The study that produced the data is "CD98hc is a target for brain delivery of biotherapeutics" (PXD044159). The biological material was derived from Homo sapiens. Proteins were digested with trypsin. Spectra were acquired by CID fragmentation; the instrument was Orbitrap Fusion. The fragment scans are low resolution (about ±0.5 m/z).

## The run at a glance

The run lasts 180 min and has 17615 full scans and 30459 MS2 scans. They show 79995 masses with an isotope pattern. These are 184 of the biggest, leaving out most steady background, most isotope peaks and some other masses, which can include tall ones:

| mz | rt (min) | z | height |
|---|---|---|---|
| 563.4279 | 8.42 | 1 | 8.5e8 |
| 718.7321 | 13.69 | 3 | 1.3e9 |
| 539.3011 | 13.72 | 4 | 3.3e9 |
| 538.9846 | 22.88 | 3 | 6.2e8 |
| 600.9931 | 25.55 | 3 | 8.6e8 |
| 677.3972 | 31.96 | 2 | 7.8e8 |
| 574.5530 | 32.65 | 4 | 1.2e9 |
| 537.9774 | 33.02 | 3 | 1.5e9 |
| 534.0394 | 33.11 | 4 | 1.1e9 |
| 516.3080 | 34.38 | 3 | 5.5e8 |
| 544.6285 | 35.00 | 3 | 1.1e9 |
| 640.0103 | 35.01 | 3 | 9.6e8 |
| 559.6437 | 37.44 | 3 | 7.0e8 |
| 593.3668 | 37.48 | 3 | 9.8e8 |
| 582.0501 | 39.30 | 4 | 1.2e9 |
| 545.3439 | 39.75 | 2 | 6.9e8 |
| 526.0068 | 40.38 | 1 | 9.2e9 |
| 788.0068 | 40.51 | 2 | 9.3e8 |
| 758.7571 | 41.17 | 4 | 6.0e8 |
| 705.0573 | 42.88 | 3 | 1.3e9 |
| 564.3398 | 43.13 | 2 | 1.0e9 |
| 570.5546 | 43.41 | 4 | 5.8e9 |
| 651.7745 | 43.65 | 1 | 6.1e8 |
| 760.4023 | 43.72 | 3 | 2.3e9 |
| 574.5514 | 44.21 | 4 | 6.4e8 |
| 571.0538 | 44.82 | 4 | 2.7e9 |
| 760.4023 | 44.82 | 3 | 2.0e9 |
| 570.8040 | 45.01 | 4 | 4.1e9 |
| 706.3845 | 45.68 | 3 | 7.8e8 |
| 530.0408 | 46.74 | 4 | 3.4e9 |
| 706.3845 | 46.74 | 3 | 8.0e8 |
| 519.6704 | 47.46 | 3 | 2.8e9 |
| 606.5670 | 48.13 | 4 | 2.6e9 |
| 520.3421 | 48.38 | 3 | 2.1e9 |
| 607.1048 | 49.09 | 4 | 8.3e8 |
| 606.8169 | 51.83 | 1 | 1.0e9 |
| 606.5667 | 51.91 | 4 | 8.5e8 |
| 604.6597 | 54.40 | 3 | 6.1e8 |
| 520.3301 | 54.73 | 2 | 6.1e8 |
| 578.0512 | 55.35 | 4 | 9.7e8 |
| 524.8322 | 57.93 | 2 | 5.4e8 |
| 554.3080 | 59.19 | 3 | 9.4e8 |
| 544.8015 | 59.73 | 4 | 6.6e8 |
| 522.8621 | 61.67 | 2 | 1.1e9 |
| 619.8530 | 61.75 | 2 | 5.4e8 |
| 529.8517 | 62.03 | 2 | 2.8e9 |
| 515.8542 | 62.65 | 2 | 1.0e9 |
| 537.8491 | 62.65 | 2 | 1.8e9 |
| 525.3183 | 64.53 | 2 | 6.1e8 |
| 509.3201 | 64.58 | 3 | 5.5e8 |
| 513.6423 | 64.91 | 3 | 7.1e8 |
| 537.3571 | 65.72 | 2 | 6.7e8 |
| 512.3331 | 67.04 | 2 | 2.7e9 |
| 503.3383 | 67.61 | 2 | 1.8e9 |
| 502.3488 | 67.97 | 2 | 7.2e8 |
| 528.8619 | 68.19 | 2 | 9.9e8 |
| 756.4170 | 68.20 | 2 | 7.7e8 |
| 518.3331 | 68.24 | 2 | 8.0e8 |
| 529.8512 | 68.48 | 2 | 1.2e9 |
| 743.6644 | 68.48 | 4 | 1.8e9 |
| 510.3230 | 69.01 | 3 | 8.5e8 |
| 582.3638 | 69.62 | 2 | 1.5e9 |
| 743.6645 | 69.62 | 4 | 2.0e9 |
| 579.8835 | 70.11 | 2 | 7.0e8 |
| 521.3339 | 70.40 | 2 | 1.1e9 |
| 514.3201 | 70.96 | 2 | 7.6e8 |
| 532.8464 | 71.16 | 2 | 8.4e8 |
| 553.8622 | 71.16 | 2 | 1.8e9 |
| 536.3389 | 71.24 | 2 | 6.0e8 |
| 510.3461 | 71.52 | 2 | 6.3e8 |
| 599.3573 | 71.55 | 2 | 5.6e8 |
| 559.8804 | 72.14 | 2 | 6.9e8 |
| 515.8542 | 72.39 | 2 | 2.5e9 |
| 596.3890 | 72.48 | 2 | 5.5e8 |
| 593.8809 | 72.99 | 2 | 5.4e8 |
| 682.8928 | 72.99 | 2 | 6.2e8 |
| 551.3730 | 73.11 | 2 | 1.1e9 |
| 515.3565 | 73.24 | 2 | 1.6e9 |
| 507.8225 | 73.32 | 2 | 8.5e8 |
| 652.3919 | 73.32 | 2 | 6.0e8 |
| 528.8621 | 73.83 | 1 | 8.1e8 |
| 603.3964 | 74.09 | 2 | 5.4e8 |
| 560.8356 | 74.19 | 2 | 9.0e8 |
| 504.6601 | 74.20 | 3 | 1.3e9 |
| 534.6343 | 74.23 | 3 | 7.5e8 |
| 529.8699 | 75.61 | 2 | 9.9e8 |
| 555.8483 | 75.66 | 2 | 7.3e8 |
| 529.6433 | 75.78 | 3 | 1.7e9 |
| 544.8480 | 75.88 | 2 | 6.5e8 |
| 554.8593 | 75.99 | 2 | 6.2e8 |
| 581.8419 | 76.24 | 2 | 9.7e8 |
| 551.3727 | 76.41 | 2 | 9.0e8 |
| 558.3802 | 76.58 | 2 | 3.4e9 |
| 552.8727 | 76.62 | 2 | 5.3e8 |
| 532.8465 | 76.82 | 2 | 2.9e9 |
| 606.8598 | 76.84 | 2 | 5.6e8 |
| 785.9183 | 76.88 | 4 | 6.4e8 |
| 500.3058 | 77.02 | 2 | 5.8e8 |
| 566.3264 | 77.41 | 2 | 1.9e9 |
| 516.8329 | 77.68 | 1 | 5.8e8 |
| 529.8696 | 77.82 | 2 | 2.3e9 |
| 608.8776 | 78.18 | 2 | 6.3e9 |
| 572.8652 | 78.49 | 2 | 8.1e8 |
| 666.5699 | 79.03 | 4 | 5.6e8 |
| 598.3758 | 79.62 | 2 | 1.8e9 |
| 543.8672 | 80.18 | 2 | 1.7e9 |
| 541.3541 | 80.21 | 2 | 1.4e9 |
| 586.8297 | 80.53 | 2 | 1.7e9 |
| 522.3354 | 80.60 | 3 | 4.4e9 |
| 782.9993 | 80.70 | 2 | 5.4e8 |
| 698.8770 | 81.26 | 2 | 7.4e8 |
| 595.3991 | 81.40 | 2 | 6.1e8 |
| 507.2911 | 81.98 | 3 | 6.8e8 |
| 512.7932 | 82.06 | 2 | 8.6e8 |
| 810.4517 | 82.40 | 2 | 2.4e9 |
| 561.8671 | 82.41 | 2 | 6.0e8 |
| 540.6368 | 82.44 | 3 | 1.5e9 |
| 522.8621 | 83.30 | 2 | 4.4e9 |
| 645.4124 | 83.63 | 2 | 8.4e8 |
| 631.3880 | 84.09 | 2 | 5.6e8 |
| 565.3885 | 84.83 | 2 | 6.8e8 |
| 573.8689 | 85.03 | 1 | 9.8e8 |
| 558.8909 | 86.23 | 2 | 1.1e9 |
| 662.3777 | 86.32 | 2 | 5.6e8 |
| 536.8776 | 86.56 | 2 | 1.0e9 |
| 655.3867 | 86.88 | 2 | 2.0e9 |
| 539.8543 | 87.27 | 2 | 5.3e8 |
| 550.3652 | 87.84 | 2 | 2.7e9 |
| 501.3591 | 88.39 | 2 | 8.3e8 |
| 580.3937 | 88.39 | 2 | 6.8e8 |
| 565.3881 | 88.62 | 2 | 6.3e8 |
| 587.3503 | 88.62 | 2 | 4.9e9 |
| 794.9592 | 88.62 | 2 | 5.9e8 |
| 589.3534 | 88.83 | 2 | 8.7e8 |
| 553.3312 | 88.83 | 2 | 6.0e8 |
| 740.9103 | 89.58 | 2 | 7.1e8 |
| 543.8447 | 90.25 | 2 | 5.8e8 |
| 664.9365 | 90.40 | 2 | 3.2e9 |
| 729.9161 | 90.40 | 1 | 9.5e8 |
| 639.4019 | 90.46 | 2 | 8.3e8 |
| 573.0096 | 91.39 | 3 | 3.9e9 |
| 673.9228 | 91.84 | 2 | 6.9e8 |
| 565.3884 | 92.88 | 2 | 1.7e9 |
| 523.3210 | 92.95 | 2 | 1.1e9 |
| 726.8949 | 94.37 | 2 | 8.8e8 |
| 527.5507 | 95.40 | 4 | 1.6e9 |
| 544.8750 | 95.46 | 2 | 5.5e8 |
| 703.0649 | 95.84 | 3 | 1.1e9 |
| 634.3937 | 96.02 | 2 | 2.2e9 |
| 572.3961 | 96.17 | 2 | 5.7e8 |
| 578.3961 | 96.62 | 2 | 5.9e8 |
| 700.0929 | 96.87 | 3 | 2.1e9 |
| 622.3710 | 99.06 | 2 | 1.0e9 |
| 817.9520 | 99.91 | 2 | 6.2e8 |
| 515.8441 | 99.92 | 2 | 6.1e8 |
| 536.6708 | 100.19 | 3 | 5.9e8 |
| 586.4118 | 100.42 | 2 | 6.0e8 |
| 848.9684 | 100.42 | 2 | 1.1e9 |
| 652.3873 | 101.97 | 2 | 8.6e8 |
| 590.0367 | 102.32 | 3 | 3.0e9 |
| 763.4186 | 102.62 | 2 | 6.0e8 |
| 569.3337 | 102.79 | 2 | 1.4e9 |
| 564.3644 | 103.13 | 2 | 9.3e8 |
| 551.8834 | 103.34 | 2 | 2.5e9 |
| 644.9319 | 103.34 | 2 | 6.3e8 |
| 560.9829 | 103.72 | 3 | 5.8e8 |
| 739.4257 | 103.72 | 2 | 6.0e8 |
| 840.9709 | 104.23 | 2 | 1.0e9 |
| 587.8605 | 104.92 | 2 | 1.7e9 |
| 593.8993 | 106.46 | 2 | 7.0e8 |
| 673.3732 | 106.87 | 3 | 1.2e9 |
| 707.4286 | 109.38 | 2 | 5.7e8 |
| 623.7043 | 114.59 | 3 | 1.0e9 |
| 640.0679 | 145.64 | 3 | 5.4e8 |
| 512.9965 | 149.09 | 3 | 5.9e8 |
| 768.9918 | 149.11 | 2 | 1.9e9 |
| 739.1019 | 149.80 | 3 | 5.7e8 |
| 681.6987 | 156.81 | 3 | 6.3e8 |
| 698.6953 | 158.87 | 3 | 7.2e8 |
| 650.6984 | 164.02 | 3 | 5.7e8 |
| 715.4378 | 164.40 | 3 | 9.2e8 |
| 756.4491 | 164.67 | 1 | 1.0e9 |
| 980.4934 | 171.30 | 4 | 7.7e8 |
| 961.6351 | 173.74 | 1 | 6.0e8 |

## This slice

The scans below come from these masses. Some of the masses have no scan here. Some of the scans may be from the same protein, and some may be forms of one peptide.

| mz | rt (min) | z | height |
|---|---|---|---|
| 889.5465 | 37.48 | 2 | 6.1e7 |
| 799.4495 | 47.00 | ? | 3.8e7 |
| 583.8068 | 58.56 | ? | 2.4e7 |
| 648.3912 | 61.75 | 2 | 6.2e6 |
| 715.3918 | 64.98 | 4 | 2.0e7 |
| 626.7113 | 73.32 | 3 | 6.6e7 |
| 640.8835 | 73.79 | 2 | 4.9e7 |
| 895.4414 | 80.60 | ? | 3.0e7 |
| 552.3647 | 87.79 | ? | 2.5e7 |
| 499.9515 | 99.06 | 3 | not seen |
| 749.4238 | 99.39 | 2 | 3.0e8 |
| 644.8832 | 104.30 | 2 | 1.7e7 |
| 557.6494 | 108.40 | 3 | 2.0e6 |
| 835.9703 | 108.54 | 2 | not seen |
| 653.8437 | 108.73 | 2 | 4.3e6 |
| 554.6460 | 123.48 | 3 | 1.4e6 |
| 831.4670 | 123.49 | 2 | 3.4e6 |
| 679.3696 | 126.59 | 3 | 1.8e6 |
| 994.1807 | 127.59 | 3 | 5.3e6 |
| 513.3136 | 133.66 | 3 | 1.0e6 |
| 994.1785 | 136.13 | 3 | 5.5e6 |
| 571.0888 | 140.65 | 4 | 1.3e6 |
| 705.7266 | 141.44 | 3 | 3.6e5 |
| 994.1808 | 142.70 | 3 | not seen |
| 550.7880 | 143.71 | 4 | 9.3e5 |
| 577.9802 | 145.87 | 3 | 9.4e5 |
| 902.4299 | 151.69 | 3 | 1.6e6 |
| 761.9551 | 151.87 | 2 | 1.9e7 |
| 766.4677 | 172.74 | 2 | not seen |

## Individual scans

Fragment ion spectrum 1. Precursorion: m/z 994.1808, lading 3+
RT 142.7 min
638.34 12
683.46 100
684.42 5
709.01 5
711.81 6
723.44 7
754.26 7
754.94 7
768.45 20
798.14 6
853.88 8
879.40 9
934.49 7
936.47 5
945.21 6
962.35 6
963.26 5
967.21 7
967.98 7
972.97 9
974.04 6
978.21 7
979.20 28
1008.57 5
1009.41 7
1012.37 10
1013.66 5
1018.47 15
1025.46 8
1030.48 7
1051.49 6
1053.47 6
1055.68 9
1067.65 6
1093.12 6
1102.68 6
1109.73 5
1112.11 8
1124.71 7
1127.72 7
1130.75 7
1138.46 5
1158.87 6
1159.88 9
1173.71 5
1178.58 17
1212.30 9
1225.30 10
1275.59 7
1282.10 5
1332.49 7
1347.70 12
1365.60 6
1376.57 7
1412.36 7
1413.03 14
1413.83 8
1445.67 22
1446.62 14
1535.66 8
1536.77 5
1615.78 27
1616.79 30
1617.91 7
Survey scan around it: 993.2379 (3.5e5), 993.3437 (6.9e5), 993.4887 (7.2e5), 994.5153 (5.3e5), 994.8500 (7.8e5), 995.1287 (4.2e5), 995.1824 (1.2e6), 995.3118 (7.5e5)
Possible peptides:
- (tmt)-GP(ox)P(ox)GRP(ox)GLP(ox)GADGLP(ox)GPP(ox)GTMLMLPFR (prob. 0.65)
From: Collagen alpha-1(V) chain (COL5A1, P20908) (or a close relative), if the peptide is right
Interpreted peaks:
- 683.46: b12²⁺
- 1616.79: y15 M+1
- 1615.78: y15
- 1445.67: y13
- 768.45: b14²⁺
- 1178.58: y10
- 1446.62: y13 M+1
- 1347.70: y26²⁺ or b12-H2O
- 638.34: y11²⁺
- 1225.30: b23²⁺
- 1159.88: b22²⁺
- 879.40: b7-NH3
- 853.88: b16²⁺
- 1535.66: b14
- 723.44: y13²⁺
- 1275.59: y11
- 1009.41: b8
- 1332.49: y12
- 1365.60: b12
- 711.81: b13²⁺
- 1008.57: y8
- 1536.77: b14 M+1

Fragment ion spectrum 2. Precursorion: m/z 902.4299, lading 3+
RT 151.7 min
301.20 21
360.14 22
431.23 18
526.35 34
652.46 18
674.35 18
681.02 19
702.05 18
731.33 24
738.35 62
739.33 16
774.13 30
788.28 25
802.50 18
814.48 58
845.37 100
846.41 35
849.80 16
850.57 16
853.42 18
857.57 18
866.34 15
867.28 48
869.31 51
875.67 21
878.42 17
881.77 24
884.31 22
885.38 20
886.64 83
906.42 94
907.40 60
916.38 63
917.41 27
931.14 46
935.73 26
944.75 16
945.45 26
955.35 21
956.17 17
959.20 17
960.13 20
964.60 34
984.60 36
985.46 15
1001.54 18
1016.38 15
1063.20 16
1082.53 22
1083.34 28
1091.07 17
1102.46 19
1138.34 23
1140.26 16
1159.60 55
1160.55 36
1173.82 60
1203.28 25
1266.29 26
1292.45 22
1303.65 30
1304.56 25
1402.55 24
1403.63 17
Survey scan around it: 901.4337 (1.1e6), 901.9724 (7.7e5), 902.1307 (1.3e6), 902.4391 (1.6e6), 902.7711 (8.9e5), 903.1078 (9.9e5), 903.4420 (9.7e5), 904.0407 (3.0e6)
Possible peptides:
- (tmt)-APGAPDPAPGGWGWGWAGGGGWAGGAR (prob. 0.90)
From: Hyaluronan and proteoglycan link protein 4 (HAPLN4, Q86UW8)
Interpreted peaks:
- 845.37: y10
- 906.42: b8
- 886.64: b16-H2O²⁺
- 916.38: y11
- 738.35: b6
- 907.40: b8 M+1
- 1173.82: b23²⁺
- 1159.60: y13
- 931.14: b17²⁺
- 1160.55: y13 M+1
- 984.60: y21²⁺
- 846.41: y10 M+1
- 526.35: b4
- 774.13: b14²⁺
- 1303.65: b12
- 917.41: y11 M+1
- 1266.29: b26²⁺
- 1304.56: b12 M+1
- 788.28: y9
- 1203.28: y26²⁺
- 731.33: y8
- 1402.55: y15
- 1138.34: b22²⁺
- 360.14: y4
- 301.20: b1
- 1102.46: y12
- 681.02: b13²⁺
- 702.05: y15²⁺
- 802.50: b15²⁺
- 431.23: y5
- 674.35: y7
- 1403.63: y15 M+1
- 878.42: a8
- 739.33: b6 M+1
- 1016.38: b20²⁺

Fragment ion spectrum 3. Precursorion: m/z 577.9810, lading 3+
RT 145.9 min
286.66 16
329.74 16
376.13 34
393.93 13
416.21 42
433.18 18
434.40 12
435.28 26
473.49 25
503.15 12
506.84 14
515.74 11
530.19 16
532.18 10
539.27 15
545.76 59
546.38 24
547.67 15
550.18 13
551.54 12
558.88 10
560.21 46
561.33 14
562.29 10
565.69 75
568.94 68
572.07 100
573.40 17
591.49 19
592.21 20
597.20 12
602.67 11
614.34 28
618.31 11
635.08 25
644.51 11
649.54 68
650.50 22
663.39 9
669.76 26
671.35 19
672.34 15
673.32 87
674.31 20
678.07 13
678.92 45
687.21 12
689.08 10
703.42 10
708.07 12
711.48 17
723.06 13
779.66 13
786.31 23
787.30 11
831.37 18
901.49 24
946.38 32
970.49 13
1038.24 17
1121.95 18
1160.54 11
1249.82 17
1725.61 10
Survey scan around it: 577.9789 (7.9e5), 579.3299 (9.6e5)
Possible peptides:
- (tmt)-LC(cam)GLIDC(cam)VHFLR (prob. 0.99)
From: Leucine-rich repeat serine/threonine-protein kinase 2 (LRRK2, Q5S007)
Interpreted peaks:
- 673.32: b4
- 649.54: b9²⁺
- 560.21: b3
- 416.21: y6²⁺
- 946.38: y7
- 435.28: y3
- 901.49: b6
- 786.31: b5
- 674.31: b4 M+1
- 671.35: y5
- 831.37: y6
- 286.66: y4²⁺
- 530.19: y8²⁺
- 561.33: b3 M+1
- 723.06: b10²⁺
- 779.66: b11²⁺
- 503.15: b2
- 1160.54: b8
- 787.30: b5 M+1
- 532.18: a3

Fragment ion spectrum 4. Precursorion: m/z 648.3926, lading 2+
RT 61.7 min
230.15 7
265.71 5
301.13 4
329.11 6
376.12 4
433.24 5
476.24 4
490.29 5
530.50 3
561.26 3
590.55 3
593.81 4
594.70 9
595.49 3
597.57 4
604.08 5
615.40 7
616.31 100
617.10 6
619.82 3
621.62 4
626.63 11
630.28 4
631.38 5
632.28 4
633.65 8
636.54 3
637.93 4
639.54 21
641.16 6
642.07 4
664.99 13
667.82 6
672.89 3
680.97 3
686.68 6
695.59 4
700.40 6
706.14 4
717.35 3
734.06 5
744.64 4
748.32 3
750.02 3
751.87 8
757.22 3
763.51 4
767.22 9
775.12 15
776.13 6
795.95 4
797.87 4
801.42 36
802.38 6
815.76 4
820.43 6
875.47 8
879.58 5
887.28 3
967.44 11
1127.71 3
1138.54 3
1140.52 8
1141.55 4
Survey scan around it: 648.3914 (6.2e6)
Possible peptides:
- (tmt)-VFGTTAGGK(tmt) (prob. 0.99)
From: Hamartin (TSC1, Q92574)
Interpreted peaks:
- 616.31: b4-H2O
- 639.54: parent-H2O²⁺
- 967.44: y8
- 329.11: b1
- 820.43: y7
- 433.24: y2
- 490.29: y3
- 476.24: b2
- 376.12: y1
- 301.13: a1
- 763.51: y6
- 561.26: y4
- 717.35: b5-H2O

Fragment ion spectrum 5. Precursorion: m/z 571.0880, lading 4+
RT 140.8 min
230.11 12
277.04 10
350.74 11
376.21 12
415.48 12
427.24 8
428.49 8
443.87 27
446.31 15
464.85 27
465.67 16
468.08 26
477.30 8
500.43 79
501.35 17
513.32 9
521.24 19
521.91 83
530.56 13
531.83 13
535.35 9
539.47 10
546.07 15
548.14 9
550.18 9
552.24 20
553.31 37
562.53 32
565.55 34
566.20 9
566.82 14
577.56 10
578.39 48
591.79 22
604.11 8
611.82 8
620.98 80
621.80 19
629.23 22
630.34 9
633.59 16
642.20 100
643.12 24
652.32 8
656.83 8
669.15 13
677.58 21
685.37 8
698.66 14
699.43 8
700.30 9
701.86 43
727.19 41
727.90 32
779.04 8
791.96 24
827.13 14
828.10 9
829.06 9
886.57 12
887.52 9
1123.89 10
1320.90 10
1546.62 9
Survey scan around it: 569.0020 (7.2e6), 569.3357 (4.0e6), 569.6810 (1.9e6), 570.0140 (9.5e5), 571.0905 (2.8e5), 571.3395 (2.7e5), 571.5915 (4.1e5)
Possible peptides:
- (tmt)-LSAQAEGLQLLPGLIHVHR (prob. 0.99)
From: Nitric oxide synthase 3 (NOS3, P29474)
Interpreted peaks:
- 642.20: y11²⁺
- 620.98: b10²⁺
- 500.43: b8²⁺
- 727.19: y13²⁺
- 464.85: y8²⁺
- 443.87: b7²⁺
- 791.96: y14²⁺
- 629.23: b4
- 677.58: b11²⁺
- 521.24: y9²⁺
- 698.66: y12²⁺
- 566.82: parent-H2O⁴⁺
- 827.13: y15²⁺
- 886.57: b7
- 700.30: b5
- 548.14: y4
- 630.34: b4 M+1
- 611.82: b10-H2O²⁺
- 428.49: y11³⁺

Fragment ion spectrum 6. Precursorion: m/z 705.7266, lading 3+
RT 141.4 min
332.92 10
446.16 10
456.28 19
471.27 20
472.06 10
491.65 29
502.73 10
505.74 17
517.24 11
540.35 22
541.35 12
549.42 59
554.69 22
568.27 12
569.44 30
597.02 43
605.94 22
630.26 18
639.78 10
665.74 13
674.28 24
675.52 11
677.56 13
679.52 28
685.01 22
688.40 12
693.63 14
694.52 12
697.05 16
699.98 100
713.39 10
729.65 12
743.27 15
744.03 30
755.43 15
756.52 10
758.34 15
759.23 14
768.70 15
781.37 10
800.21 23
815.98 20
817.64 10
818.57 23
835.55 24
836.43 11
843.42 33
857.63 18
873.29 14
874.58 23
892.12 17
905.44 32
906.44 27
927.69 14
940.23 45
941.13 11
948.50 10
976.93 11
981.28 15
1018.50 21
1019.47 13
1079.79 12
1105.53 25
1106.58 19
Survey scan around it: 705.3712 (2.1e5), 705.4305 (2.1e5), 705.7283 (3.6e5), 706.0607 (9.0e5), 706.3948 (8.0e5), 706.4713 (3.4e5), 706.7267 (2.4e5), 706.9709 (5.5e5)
Possible peptides:
- (tmt)-EILQC(cam)HSLFQIALASR (prob. 0.99)
From: Rho guanine nucleotide exchange factor 10 (ARHGEF10, O15013)
Interpreted peaks:
- 699.98: parent-H2O³⁺
- 549.42: b7²⁺
- 597.02: b8-H2O²⁺
- 905.44: y8
- 679.52: b9²⁺
- 1105.53: y10
- 835.55: b12²⁺
- 605.94: b8²⁺
- 1018.50: y9
- 1106.58: y10 M+1
- 630.26: y6
- 892.12: b13²⁺
- 505.74: b6²⁺
- 758.34: y7
- 743.27: b10²⁺
- 873.29: b5
- 927.69: b14²⁺
- 1019.47: y9 M+1
- 517.24: y5
- 446.16: y4
- 713.39: b4
- 332.92: y3

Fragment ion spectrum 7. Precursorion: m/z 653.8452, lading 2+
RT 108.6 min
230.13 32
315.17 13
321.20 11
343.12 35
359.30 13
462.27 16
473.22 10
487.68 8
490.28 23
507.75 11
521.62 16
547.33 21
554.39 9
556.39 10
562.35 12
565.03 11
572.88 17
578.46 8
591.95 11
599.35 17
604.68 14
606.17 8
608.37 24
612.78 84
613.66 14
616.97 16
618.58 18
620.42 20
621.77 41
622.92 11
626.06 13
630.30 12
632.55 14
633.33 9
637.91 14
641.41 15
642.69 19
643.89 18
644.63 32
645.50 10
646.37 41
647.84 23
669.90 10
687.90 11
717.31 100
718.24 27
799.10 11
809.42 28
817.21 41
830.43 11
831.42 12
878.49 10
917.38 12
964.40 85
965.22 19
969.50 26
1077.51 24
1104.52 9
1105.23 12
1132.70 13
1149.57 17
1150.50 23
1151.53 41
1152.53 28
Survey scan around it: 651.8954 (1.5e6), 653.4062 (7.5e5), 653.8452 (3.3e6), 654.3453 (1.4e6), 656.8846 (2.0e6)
Possible peptides:
- (tmt)-LFGVYC(cam)YR (prob. 0.99)
From: Hyaluronan and proteoglycan link protein 4 (HAPLN4, Q86UW8)
Interpreted peaks:
- 964.40: y7
- 817.21: y6
- 646.37: b4
- 343.12: b1
- 644.63: parent-H2O²⁺
- 809.42: b5
- 969.50: b6
- 490.28: b2
- 547.33: b3
- 965.22: y7 M+1
- 462.27: a2
- 315.17: a1
- 1104.52: a7

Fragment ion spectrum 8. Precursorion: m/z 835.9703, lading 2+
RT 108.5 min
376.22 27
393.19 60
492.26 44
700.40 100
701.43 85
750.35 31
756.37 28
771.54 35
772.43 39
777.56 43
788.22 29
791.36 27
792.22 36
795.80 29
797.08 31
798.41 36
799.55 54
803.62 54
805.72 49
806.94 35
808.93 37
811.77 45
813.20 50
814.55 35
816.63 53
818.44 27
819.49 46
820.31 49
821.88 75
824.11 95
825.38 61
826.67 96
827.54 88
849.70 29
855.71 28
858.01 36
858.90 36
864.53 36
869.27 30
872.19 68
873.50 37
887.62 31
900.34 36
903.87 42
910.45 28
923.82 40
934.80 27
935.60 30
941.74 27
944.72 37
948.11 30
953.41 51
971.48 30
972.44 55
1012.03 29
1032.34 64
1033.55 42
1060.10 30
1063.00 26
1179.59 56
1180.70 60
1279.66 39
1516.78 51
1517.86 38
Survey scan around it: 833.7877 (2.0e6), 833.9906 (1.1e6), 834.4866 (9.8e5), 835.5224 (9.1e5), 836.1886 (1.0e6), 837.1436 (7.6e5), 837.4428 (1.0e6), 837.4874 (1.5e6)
Possible peptides:
- (tmt)-YVFC(cam)TAPINK(tmt) (prob. 0.99)
From: ATP-dependent RNA helicase SUPV3L1, mitochondrial (SUPV3L1, Q8IYB8)
Interpreted peaks:
- 700.40: y4
- 826.67: parent-H2O²⁺
- 393.19: b1
- 1179.59: y8
- 953.41: b6-H2O
- 492.26: b2
- 900.34: b5
- 771.54: y5
- 971.48: b6
- 376.22: y1

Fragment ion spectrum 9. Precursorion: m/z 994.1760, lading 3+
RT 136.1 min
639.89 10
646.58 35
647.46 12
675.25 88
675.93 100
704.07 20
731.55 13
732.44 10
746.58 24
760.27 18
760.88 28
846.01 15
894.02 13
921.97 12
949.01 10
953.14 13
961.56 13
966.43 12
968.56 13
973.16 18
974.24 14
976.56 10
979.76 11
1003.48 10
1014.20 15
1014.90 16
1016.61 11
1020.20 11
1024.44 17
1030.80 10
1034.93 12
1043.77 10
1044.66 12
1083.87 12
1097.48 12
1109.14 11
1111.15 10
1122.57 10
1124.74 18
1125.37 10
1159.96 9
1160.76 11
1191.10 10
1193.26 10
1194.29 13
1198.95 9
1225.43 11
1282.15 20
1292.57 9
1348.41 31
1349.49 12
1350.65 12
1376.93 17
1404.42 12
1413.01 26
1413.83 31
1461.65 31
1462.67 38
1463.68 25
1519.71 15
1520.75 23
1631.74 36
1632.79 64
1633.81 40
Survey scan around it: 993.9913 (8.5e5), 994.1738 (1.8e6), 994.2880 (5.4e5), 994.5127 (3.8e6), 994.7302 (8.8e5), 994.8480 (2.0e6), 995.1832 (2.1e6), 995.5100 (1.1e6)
Possible peptides:
- (tmt)-GPP(ox)GRP(ox)GLP(ox)GADGLP(ox)GPP(ox)GTM(ox)LMLPFR (prob. 0.30)
From: Collagen alpha-1(V) chain (COL5A1, P20908) (or a close relative), if the peptide is right
Interpreted peaks:
- 675.25: b12²⁺ or y12²⁺
- 1632.79: b15
- 1633.81: b15 M+1
- 1631.74: y15
- 646.58: y11²⁺
- 1461.65: y13
- 1348.41: y12
- 760.88: b14²⁺
- 704.07: b13²⁺
- 1024.44: y8
- 1519.71: b14
- 894.02: b17²⁺
- 731.55: y13²⁺
- 1349.49: y12 M+1

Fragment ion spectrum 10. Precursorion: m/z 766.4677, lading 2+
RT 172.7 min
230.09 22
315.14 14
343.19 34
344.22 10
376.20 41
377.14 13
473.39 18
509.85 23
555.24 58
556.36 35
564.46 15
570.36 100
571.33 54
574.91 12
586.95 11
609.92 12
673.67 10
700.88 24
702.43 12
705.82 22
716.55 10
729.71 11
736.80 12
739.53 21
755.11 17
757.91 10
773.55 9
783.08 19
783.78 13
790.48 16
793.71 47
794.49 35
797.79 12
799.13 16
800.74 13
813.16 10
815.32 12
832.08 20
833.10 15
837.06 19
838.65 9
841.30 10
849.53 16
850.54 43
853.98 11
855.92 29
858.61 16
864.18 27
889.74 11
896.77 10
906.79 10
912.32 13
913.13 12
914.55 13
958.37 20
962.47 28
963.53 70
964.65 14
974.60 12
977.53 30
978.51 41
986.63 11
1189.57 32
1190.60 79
Possible peptides:
- (tmt)-IPDFFIPPK(tmt) (prob. 0.85)
From: C2 calcium-dependent domain-containing protein 4C (C2CD4C, Q8TF44)
Interpreted peaks:
- 570.36: y3
- 555.24: b3
- 376.20: y1
- 343.19: b1
- 1189.57: y8
- 977.53: y6
- 962.47: b6
- 473.39: y2
- 849.53: b5
- 315.14: a1
- 377.14: y1 M+1
- 702.43: b4

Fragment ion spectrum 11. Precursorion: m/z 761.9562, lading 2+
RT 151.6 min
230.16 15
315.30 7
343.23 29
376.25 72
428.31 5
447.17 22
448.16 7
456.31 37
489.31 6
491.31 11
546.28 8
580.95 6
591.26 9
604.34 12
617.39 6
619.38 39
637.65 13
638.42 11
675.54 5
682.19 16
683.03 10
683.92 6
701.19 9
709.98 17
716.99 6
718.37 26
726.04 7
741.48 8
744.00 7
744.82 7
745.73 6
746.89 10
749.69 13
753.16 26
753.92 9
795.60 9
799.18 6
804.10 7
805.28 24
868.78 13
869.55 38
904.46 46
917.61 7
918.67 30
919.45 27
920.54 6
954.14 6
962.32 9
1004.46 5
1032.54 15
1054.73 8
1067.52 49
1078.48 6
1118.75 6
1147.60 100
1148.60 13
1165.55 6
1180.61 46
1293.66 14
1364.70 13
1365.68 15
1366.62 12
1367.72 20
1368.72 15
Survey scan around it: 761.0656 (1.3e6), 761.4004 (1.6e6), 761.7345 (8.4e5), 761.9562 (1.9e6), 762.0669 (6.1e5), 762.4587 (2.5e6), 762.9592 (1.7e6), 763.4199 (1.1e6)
Possible peptides:
- (tmt)-LLYWNLDK(tmt) (prob. 0.99)
From: Laminin subunit alpha-3 (LAMA3, Q16787)
Interpreted peaks:
- 1147.60: b7
- 376.25: y1
- 1067.52: y6
- 904.46: y5
- 1180.61: y7
- 619.38: b3
- 456.31: b2
- 343.23: b1
- 718.37: y4
- 753.16: parent-H2O²⁺
- 1032.54: b6
- 1148.60: b7 M+1
- 604.34: y3
- 491.31: y2
- 591.26: a3 or y7²⁺
- 315.30: a1
- 428.31: a2

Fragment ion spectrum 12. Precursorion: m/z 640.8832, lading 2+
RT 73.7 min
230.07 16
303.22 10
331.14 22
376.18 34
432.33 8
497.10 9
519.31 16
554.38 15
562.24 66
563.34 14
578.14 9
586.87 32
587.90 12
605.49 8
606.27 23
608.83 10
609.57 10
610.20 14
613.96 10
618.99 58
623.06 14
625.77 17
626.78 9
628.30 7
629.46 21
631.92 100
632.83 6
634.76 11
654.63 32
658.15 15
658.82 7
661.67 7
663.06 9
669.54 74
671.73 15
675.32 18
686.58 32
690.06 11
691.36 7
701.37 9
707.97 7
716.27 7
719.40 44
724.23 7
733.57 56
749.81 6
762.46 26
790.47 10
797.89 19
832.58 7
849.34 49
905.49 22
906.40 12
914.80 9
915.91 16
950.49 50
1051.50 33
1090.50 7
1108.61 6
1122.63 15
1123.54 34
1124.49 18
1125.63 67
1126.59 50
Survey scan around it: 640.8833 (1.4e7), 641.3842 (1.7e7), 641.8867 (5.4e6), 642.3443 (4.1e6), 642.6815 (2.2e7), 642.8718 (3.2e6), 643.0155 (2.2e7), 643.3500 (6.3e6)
Possible peptides:
- (tmt)-TTSSLWK(tmt) (prob. 0.99)
From: Nitric oxide synthase 3 (NOS3, P29474)
Interpreted peaks:
- 631.92: parent-H2O²⁺
- 562.24: y2
- 950.49: y6
- 849.34: y5
- 719.40: b5
- 376.18: y1
- 762.46: y4
- 606.27: b4
- 905.49: b6
- 331.14: b1
- 675.32: y3
- 519.31: b3
- 563.34: y2 M+1
- 906.40: b6 M+1
- 303.22: a1
- 701.37: b5-H2O
- 432.33: b2
- 691.36: a5

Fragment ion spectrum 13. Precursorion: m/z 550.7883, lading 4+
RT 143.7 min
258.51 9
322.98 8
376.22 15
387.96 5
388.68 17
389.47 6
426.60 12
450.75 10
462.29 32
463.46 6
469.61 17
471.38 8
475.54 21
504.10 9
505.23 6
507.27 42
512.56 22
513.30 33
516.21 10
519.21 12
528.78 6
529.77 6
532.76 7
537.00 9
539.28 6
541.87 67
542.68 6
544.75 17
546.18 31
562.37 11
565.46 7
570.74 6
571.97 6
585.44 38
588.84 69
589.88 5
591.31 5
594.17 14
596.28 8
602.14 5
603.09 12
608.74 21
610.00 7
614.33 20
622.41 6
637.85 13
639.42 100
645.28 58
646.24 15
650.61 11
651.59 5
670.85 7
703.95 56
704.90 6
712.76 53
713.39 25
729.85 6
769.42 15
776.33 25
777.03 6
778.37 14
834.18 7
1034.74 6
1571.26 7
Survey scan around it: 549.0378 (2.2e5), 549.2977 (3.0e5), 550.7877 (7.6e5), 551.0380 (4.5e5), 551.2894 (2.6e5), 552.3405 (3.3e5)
Possible peptides:
- (tmt)-SAQEMFTYIC(cam)NHIK(tmt) (prob. 0.99)
From: Nitric oxide synthase 3 (NOS3, P29474)
Interpreted peaks:
- 639.42: y8²⁺
- 588.84: y7²⁺
- 645.28: b4
- 703.95: y9-H2O²⁺
- 712.76: y9²⁺
- 507.27: y6²⁺
- 585.44: b8-H2O²⁺
- 462.29: b6²⁺
- 546.18: parent-H2O⁴⁺
- 776.33: b5
- 512.56: b7²⁺
- 475.54: y9³⁺
- 388.68: b5²⁺
- 646.24: b4 M+1
- 376.22: y1
- 769.42: y10-H2O²⁺
- 778.37: y10²⁺
- 594.17: b8²⁺
- 519.21: y10³⁺
- 426.60: y8³⁺
- 650.61: b9²⁺
- 562.37: y11³⁺
- 450.75: y5²⁺
- 516.21: b3
- 504.10: b7-H2O²⁺ or b7-NH3²⁺
- 471.38: y2-H2O

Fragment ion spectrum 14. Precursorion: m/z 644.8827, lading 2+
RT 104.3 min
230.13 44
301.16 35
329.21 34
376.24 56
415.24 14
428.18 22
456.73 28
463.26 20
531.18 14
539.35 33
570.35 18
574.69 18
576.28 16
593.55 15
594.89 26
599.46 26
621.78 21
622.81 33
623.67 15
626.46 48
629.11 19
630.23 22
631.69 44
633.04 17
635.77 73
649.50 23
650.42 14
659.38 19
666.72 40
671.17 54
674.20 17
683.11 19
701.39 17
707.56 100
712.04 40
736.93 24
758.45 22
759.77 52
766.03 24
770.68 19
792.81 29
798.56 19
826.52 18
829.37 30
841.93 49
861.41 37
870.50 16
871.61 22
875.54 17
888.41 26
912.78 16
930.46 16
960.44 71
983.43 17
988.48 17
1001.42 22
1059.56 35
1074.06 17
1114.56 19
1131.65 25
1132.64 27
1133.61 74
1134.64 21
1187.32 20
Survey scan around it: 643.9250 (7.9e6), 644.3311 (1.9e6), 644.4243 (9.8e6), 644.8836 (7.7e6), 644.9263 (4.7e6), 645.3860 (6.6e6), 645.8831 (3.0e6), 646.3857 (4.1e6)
Possible peptides:
- (tmt)-VVC(cam)AVATALR (prob. 0.99)
From: Catenin delta-2 (CTNND2, Q9UQB3)
Interpreted peaks:
- 635.77: parent-H2O²⁺
- 960.44: y9
- 861.41: y8
- 301.16: a1
- 329.21: b1
- 829.37: b6
- 1001.42: b8
- 630.23: y6
- 428.18: b2
- 758.45: b5
- 659.38: b4
- 1114.56: b9
- 570.35: b3-H2O
- 701.39: y7
- 983.43: b8-H2O
- 930.46: b7
- 531.18: y5

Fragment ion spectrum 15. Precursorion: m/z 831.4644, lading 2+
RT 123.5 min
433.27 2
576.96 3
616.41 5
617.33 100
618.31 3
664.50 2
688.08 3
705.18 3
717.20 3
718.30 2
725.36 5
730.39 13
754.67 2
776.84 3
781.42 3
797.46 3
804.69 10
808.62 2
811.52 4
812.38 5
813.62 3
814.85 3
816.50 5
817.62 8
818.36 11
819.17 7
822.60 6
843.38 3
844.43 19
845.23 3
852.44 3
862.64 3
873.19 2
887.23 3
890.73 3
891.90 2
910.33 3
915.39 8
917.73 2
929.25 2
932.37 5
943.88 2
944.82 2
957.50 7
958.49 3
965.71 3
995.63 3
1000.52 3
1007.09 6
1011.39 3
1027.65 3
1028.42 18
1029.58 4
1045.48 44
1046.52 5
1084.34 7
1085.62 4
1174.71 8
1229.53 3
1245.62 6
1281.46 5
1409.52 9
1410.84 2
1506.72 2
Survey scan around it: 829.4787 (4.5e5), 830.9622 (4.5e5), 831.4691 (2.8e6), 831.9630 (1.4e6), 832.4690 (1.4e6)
Possible peptides:
- VLGFC(cam)QLNLPSGK(tmt) (prob. 0.99)
From: Sodium/potassium-transporting ATPase subunit alpha-2 (ATP1A2, P50993)
Interpreted peaks:
- 617.33: y4
- 1045.48: b9
- 844.43: y6
- 1028.42: b9-NH3
- 730.39: y5
- 818.36: b7
- 915.39: b8-NH3
- 819.17: b7 M+1
- 957.50: y7
- 1245.62: y9
- 932.37: b8
- 1046.52: b9 M+1
- 725.36: y11²⁺
- 1029.58: b9-NH3 M+1
- 1085.62: y8
- 705.18: b6
- 618.31: y4 M+1
- 1229.53: b11
- 958.49: y7 M+1
- 433.27: y2

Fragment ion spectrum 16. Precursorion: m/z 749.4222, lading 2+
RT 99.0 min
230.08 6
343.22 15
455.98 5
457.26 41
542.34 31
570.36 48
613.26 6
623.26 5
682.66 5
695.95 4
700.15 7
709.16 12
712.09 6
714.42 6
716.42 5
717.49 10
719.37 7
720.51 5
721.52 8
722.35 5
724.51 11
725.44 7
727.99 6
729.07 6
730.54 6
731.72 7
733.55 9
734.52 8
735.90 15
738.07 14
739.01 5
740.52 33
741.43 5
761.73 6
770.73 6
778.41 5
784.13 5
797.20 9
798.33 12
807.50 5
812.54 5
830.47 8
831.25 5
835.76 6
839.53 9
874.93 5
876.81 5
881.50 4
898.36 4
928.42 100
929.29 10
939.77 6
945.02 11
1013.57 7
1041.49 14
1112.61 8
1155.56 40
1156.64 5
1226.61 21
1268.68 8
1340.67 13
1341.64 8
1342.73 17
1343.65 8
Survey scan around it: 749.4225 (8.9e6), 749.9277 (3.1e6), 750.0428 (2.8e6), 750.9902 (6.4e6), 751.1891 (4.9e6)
Possible peptides:
- (tmt)-LNIPMSQVNPR (prob. 0.99)
From: Sodium/potassium-transporting ATPase subunit alpha-2 (ATP1A2, P50993)
Interpreted peaks:
- 928.42: y8
- 570.36: b3
- 457.26: b2
- 1155.56: y10
- 740.52: parent-H2O²⁺
- 542.34: a3
- 1226.61: b9
- 343.22: b1
- 1041.49: y9
- 798.33: b5
- 929.29: y8 M+1
- 1112.61: b8
- 1013.57: b7
- 613.26: y5
- 1156.64: y10 M+1

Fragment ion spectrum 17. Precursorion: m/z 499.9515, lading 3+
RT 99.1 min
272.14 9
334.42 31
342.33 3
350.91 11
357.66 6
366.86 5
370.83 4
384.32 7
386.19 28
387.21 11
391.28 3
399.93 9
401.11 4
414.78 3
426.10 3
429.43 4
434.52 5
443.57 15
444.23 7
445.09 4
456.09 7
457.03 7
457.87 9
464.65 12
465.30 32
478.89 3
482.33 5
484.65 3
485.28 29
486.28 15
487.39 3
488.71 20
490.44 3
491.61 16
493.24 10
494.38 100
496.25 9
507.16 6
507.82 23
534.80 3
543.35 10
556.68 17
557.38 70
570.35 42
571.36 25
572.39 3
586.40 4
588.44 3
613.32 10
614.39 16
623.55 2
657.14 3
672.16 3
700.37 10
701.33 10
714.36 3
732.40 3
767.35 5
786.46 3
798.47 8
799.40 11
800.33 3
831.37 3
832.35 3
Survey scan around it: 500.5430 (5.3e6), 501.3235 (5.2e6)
Same neutral mass as scan 16, in a different charge state and at about the same time. Shared peaks include scan 16's b3, b5 and y5.
Possible peptides:
- (tmt)-LNIPMSQVNPR (prob. 0.99)
From: Sodium/potassium-transporting ATPase subunit alpha-2 (ATP1A2, P50993)
Interpreted peaks:
- 570.35: b3
- 334.42: b4²⁺
- 485.28: y4
- 386.19: y3
- 556.68: b8²⁺
- 443.57: b6²⁺
- 464.65: y8²⁺
- 350.91: y6²⁺
- 613.32: y5
- 700.37: y6
- 272.14: y2
- 399.93: b5²⁺
- 798.47: b5
- 831.37: y7

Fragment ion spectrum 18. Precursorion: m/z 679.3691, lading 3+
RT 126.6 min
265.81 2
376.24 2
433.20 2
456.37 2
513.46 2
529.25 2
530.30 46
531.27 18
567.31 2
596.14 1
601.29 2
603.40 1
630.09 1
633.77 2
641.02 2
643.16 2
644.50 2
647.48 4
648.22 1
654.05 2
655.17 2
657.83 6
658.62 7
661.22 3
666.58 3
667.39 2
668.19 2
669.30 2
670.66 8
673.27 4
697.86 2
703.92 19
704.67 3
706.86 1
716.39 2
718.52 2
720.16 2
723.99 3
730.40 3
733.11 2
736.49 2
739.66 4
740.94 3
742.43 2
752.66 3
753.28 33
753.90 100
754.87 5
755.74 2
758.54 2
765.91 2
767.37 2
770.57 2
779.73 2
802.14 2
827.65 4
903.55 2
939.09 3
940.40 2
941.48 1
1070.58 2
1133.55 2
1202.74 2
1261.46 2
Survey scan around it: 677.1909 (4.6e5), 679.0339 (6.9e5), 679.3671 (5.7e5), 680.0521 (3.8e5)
Possible peptides:
- (tmt)-SINC(cam)C(cam)VGLC(cam)LVPGK(tmt) via the M+1 peak (prob. 0.85)
From: C2 calcium-dependent domain-containing protein 4C (C2CD4C, Q8TF44)
Interpreted peaks:
- 530.30: y3
- 753.28: b11²⁺
- 703.92: b10²⁺
- 531.27: y3 M+1
- 673.27: parent-H2O³⁺
- 647.48: b9²⁺
- 666.58: y10²⁺
- 265.81: y3²⁺
- 376.24: y1

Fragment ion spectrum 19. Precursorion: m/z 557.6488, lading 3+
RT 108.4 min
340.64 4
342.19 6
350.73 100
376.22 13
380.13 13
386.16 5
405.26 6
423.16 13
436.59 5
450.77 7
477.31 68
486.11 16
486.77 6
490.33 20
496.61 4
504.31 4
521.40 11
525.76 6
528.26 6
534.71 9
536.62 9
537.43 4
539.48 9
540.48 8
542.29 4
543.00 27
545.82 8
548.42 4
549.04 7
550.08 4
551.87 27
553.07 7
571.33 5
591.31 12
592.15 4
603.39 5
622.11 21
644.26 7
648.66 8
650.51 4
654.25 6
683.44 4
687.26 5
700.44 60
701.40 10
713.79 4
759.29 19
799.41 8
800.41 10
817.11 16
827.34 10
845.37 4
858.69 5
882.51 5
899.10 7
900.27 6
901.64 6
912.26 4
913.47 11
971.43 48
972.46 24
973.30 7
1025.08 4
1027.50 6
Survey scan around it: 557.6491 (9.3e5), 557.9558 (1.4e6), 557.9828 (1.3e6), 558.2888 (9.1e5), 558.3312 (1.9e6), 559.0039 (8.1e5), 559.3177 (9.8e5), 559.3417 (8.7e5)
The same neutral mass as scan 8, in a different charge state and at about the same time. Recurring here: that scan's b6, y1 and y4.
Possible peptides:
- (tmt)-YVFC(cam)TAPINK(tmt) (prob. 0.99)
From: ATP-dependent RNA helicase SUPV3L1, mitochondrial (SUPV3L1, Q8IYB8)
Interpreted peaks:
- 350.73: y4²⁺
- 477.31: b6-H2O²⁺
- 700.44: y4
- 971.43: b6
- 551.87: parent-H2O³⁺
- 972.46: b6 M+1
- 490.33: y2
- 486.11: b6²⁺
- 376.22: y1
- 591.31: b8²⁺
- 701.40: y4 M+1
- 534.71: b7²⁺
- 648.66: b9²⁺
- 799.41: b4
- 603.39: y3
- 683.44: y4-NH3

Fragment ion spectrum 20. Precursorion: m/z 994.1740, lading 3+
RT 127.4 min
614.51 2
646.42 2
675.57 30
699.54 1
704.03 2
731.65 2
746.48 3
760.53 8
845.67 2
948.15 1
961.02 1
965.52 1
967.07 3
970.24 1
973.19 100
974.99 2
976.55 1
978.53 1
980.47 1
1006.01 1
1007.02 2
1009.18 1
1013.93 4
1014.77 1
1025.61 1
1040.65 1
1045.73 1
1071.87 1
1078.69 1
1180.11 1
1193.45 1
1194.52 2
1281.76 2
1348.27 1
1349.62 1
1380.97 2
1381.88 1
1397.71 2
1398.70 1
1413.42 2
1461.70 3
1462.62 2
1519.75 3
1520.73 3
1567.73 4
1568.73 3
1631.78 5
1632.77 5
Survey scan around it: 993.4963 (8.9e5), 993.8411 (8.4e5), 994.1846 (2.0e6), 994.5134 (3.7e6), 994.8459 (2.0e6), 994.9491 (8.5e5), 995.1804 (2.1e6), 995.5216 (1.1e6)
Possible peptides:
- (tmt)-GPP(ox)GRP(ox)GLP(ox)GADGLP(ox)GPP(ox)GTM(ox)LMLPFR (prob. 0.15)
- (tmt)-GPP(ox)GRP(ox)GLP(ox)GADGLP(ox)GPP(ox)GTMLM(ox)LPFR (prob. 0.15)
The doubt is over which residue is modified.
From: Collagen alpha-1(V) chain (COL5A1, P20908) (or a close relative), if the peptide is right
Interpreted peaks (first sequence):
- 675.57: b12²⁺
- 760.53: b14²⁺
- 1631.78: y15
- 1519.75: b14
- 1461.70: y13
- 1520.73: b14 M+1
- 704.03: b13²⁺
- 731.65: y13²⁺
- 1281.76: b24²⁺
- 1462.62: y13 M+1

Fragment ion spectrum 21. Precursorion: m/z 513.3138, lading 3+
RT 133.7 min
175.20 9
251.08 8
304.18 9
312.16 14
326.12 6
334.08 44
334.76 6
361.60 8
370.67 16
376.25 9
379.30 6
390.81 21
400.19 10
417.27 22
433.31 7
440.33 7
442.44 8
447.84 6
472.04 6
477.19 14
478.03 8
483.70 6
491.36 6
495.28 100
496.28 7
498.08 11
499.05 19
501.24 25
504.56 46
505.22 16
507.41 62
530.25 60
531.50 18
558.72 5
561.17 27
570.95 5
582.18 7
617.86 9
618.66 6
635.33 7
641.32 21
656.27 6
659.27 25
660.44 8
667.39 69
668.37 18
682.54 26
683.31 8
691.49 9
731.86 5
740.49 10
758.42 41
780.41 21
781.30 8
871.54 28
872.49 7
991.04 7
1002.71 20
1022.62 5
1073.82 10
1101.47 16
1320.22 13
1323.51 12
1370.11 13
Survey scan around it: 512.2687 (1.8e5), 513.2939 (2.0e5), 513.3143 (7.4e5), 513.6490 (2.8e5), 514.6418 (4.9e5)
Possible peptides:
- (tmt)-AVATSVLHLLER (prob. 0.98)
From: ADAMTS-like protein 3 (ADAMTSL3, P82987)
Interpreted peaks:
- 667.39: y5
- 507.41: parent-H2O³⁺
- 530.25: y4
- 504.56: b8²⁺
- 334.08: y5²⁺
- 758.42: b6
- 871.54: b7
- 682.54: b11²⁺
- 659.27: b5
- 417.27: y3
- 641.32: b5-H2O
- 780.41: y6
- 390.81: y6²⁺
- 668.37: y5 M+1
- 370.67: b6-H2O²⁺
- 400.19: b2 or y3-NH3
- 617.86: b10²⁺
- 175.20: y1
- 304.18: y2
- 781.30: y6 M+1
- 660.44: b5 M+1
- 440.33: y7²⁺
- 872.49: b7 M+1
- 483.70: y8²⁺

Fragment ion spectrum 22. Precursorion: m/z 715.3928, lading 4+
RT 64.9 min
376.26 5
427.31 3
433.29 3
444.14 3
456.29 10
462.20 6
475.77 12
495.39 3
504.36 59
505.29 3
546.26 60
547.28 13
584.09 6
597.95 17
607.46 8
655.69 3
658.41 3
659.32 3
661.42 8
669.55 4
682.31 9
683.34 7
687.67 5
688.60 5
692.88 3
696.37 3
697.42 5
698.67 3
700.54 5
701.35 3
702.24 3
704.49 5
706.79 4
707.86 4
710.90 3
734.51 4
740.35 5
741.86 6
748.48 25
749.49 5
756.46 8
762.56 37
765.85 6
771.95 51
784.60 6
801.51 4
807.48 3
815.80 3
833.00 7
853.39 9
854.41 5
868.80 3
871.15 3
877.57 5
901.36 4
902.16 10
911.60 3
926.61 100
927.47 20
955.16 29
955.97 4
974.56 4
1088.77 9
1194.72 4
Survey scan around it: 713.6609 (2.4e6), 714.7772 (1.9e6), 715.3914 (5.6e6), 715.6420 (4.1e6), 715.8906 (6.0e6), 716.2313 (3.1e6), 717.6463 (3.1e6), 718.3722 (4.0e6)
Possible peptides:
- (tmt)-GPLGK(tmt)P(ox)GLP(ox)GMP(ox)GADGPP(ox)GHP(ox)GK(tmt) (prob. 0.55)
- (tmt)-GPLGK(tmt)P(ox)GLPGM(ox)P(ox)GADGPP(ox)GHP(ox)GK(tmt) (prob. 0.15)
The doubt is over which residue is modified.
From: Collagen alpha-1(V) chain (COL5A1, P20908), if the peptide is right
Interpreted peaks (first sequence):
- 926.61: b15²⁺
- 546.26: y3
- 504.36: y8²⁺
- 771.95: b20³⁺
- 955.16: b16²⁺
- 748.48: b11²⁺
- 597.95: b8²⁺
- 547.28: y3 M+1
- 475.77: y7²⁺
- 456.29: b5²⁺
- 682.31: y12²⁺
- 1088.77: b19²⁺
- 853.39: y6
- 833.00: y15²⁺
- 740.35: y5
- 854.41: y6 M+1
- 376.26: y1
- 974.56: y18²⁺
- 1194.72: b8
- 911.60: b5
- 433.29: y2

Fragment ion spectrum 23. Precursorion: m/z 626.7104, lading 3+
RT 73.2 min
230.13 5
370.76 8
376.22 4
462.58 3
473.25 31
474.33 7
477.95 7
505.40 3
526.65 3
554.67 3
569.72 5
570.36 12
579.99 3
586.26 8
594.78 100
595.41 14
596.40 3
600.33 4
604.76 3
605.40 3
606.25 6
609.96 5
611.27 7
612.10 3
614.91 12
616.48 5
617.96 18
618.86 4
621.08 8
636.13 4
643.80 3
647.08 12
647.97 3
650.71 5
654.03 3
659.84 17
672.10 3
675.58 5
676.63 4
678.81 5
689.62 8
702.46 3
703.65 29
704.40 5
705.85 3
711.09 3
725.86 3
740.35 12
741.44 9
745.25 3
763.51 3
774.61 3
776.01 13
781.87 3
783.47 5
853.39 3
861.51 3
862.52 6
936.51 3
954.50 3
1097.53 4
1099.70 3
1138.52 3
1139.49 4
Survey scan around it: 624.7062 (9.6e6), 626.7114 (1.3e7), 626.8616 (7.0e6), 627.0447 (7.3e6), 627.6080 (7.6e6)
Possible peptides:
- (tmt)-RPSLPSSPSPGLPK(tmt) (prob. 0.99)
From: Transforming growth factor beta-1-induced transcript 1 protein (TGFB1I1, O43294)
Interpreted peaks:
- 473.25: y2
- 703.65: b12²⁺
- 570.36: b3
- 647.08: b11²⁺
- 740.35: y5
- 689.62: y12-H2O²⁺ or y12-NH3²⁺
- 586.26: y3
- 474.33: y2 M+1
- 569.72: b9²⁺
- 376.22: y1
- 954.50: b7
- 1138.52: b9

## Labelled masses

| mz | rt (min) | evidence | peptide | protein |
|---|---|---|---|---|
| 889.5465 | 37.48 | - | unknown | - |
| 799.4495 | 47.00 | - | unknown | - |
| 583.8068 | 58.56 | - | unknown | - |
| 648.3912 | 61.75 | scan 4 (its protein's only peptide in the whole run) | (tmt)-VFGTTAGGK(tmt) | TSC1 (rests on one peptide) |
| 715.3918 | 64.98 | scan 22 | (tmt)-GPLGK(tmt)P(ox)GLP(ox)GMP(ox)GADGPP(ox)GHP(ox)GK(tmt) (uncertain) | COL5A1, if the peptide is right |
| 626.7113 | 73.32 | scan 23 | (tmt)-RPSLPSSPSPGLPK(tmt) | TGFB1I1 |
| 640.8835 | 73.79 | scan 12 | (tmt)-TTSSLWK(tmt) | NOS3 |
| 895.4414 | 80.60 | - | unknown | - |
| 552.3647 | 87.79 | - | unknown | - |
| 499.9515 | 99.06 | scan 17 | (tmt)-LNIPMSQVNPR | ATP1A2 |
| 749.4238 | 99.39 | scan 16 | (tmt)-LNIPMSQVNPR | ATP1A2 |
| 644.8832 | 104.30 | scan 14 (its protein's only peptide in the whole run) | (tmt)-VVC(cam)AVATALR | CTNND2 (rests on one peptide) |
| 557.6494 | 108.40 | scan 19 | (tmt)-YVFC(cam)TAPINK(tmt) | SUPV3L1 |
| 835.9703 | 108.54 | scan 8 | (tmt)-YVFC(cam)TAPINK(tmt) | SUPV3L1 |
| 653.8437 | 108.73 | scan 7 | (tmt)-LFGVYC(cam)YR | HAPLN4 |
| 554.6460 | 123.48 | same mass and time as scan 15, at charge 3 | VLGFC(cam)QLNLPSGK(tmt) | ATP1A2 |
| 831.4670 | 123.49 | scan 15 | VLGFC(cam)QLNLPSGK(tmt) | ATP1A2 |
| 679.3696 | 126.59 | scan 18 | (tmt)-SINC(cam)C(cam)VGLC(cam)LVPGK(tmt) via the M+1 peak | C2CD4C |
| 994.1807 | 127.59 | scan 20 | (tmt)-GPP(ox)GRP(ox)GLP(ox)GADGLP(ox)GPP(ox)GTM(ox)LMLPFR (only a guess) | COL5A1 (or a close relative), if the peptide is right |
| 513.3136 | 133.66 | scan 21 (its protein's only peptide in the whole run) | (tmt)-AVATSVLHLLER | ADAMTSL3 (rests on one peptide) |
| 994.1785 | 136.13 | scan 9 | (tmt)-GPP(ox)GRP(ox)GLP(ox)GADGLP(ox)GPP(ox)GTM(ox)LMLPFR (only a guess) | COL5A1 (or a close relative), if the peptide is right |
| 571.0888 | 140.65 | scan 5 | (tmt)-LSAQAEGLQLLPGLIHVHR | NOS3 |
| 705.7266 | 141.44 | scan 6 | (tmt)-EILQC(cam)HSLFQIALASR | ARHGEF10 |
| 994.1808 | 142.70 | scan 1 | (tmt)-GP(ox)P(ox)GRP(ox)GLP(ox)GADGLP(ox)GPP(ox)GTMLMLPFR (uncertain) | COL5A1 (or a close relative), if the peptide is right |
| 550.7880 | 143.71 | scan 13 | (tmt)-SAQEMFTYIC(cam)NHIK(tmt) | NOS3 |
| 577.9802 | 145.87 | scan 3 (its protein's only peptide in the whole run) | (tmt)-LC(cam)GLIDC(cam)VHFLR | LRRK2 (rests on one peptide) |
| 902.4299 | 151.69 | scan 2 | (tmt)-APGAPDPAPGGWGWGWAGGGGWAGGAR | HAPLN4 |
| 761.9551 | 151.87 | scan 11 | (tmt)-LLYWNLDK(tmt) | LAMA3 |
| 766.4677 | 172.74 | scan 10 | (tmt)-IPDFFIPPK(tmt) | C2CD4C |

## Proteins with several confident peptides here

- Scans 2 and 7: 2 peptides of Hyaluronan and proteoglycan link protein 4 (HAPLN4, Q86UW8). These scans cover residues 358-392 of its 402 residues.
- Scans 5, 12 and 13: 3 peptides of Nitric oxide synthase 3 (NOS3, P29474). These scans cover residues 203-216, 389-395 and 737-755 of its 1203 residues.
- Scans 10 and 18: 2 peptides of C2 calcium-dependent domain-containing protein 4C (C2CD4C, Q8TF44). These scans cover residues 47-55 and 341-354 of its 421 residues.
- Scans 15, 16 and 17: 2 peptides of Sodium/potassium-transporting ATPase subunit alpha-2 (ATP1A2, P50993). These scans cover residues 549-561 and 645-655 of its 1020 residues.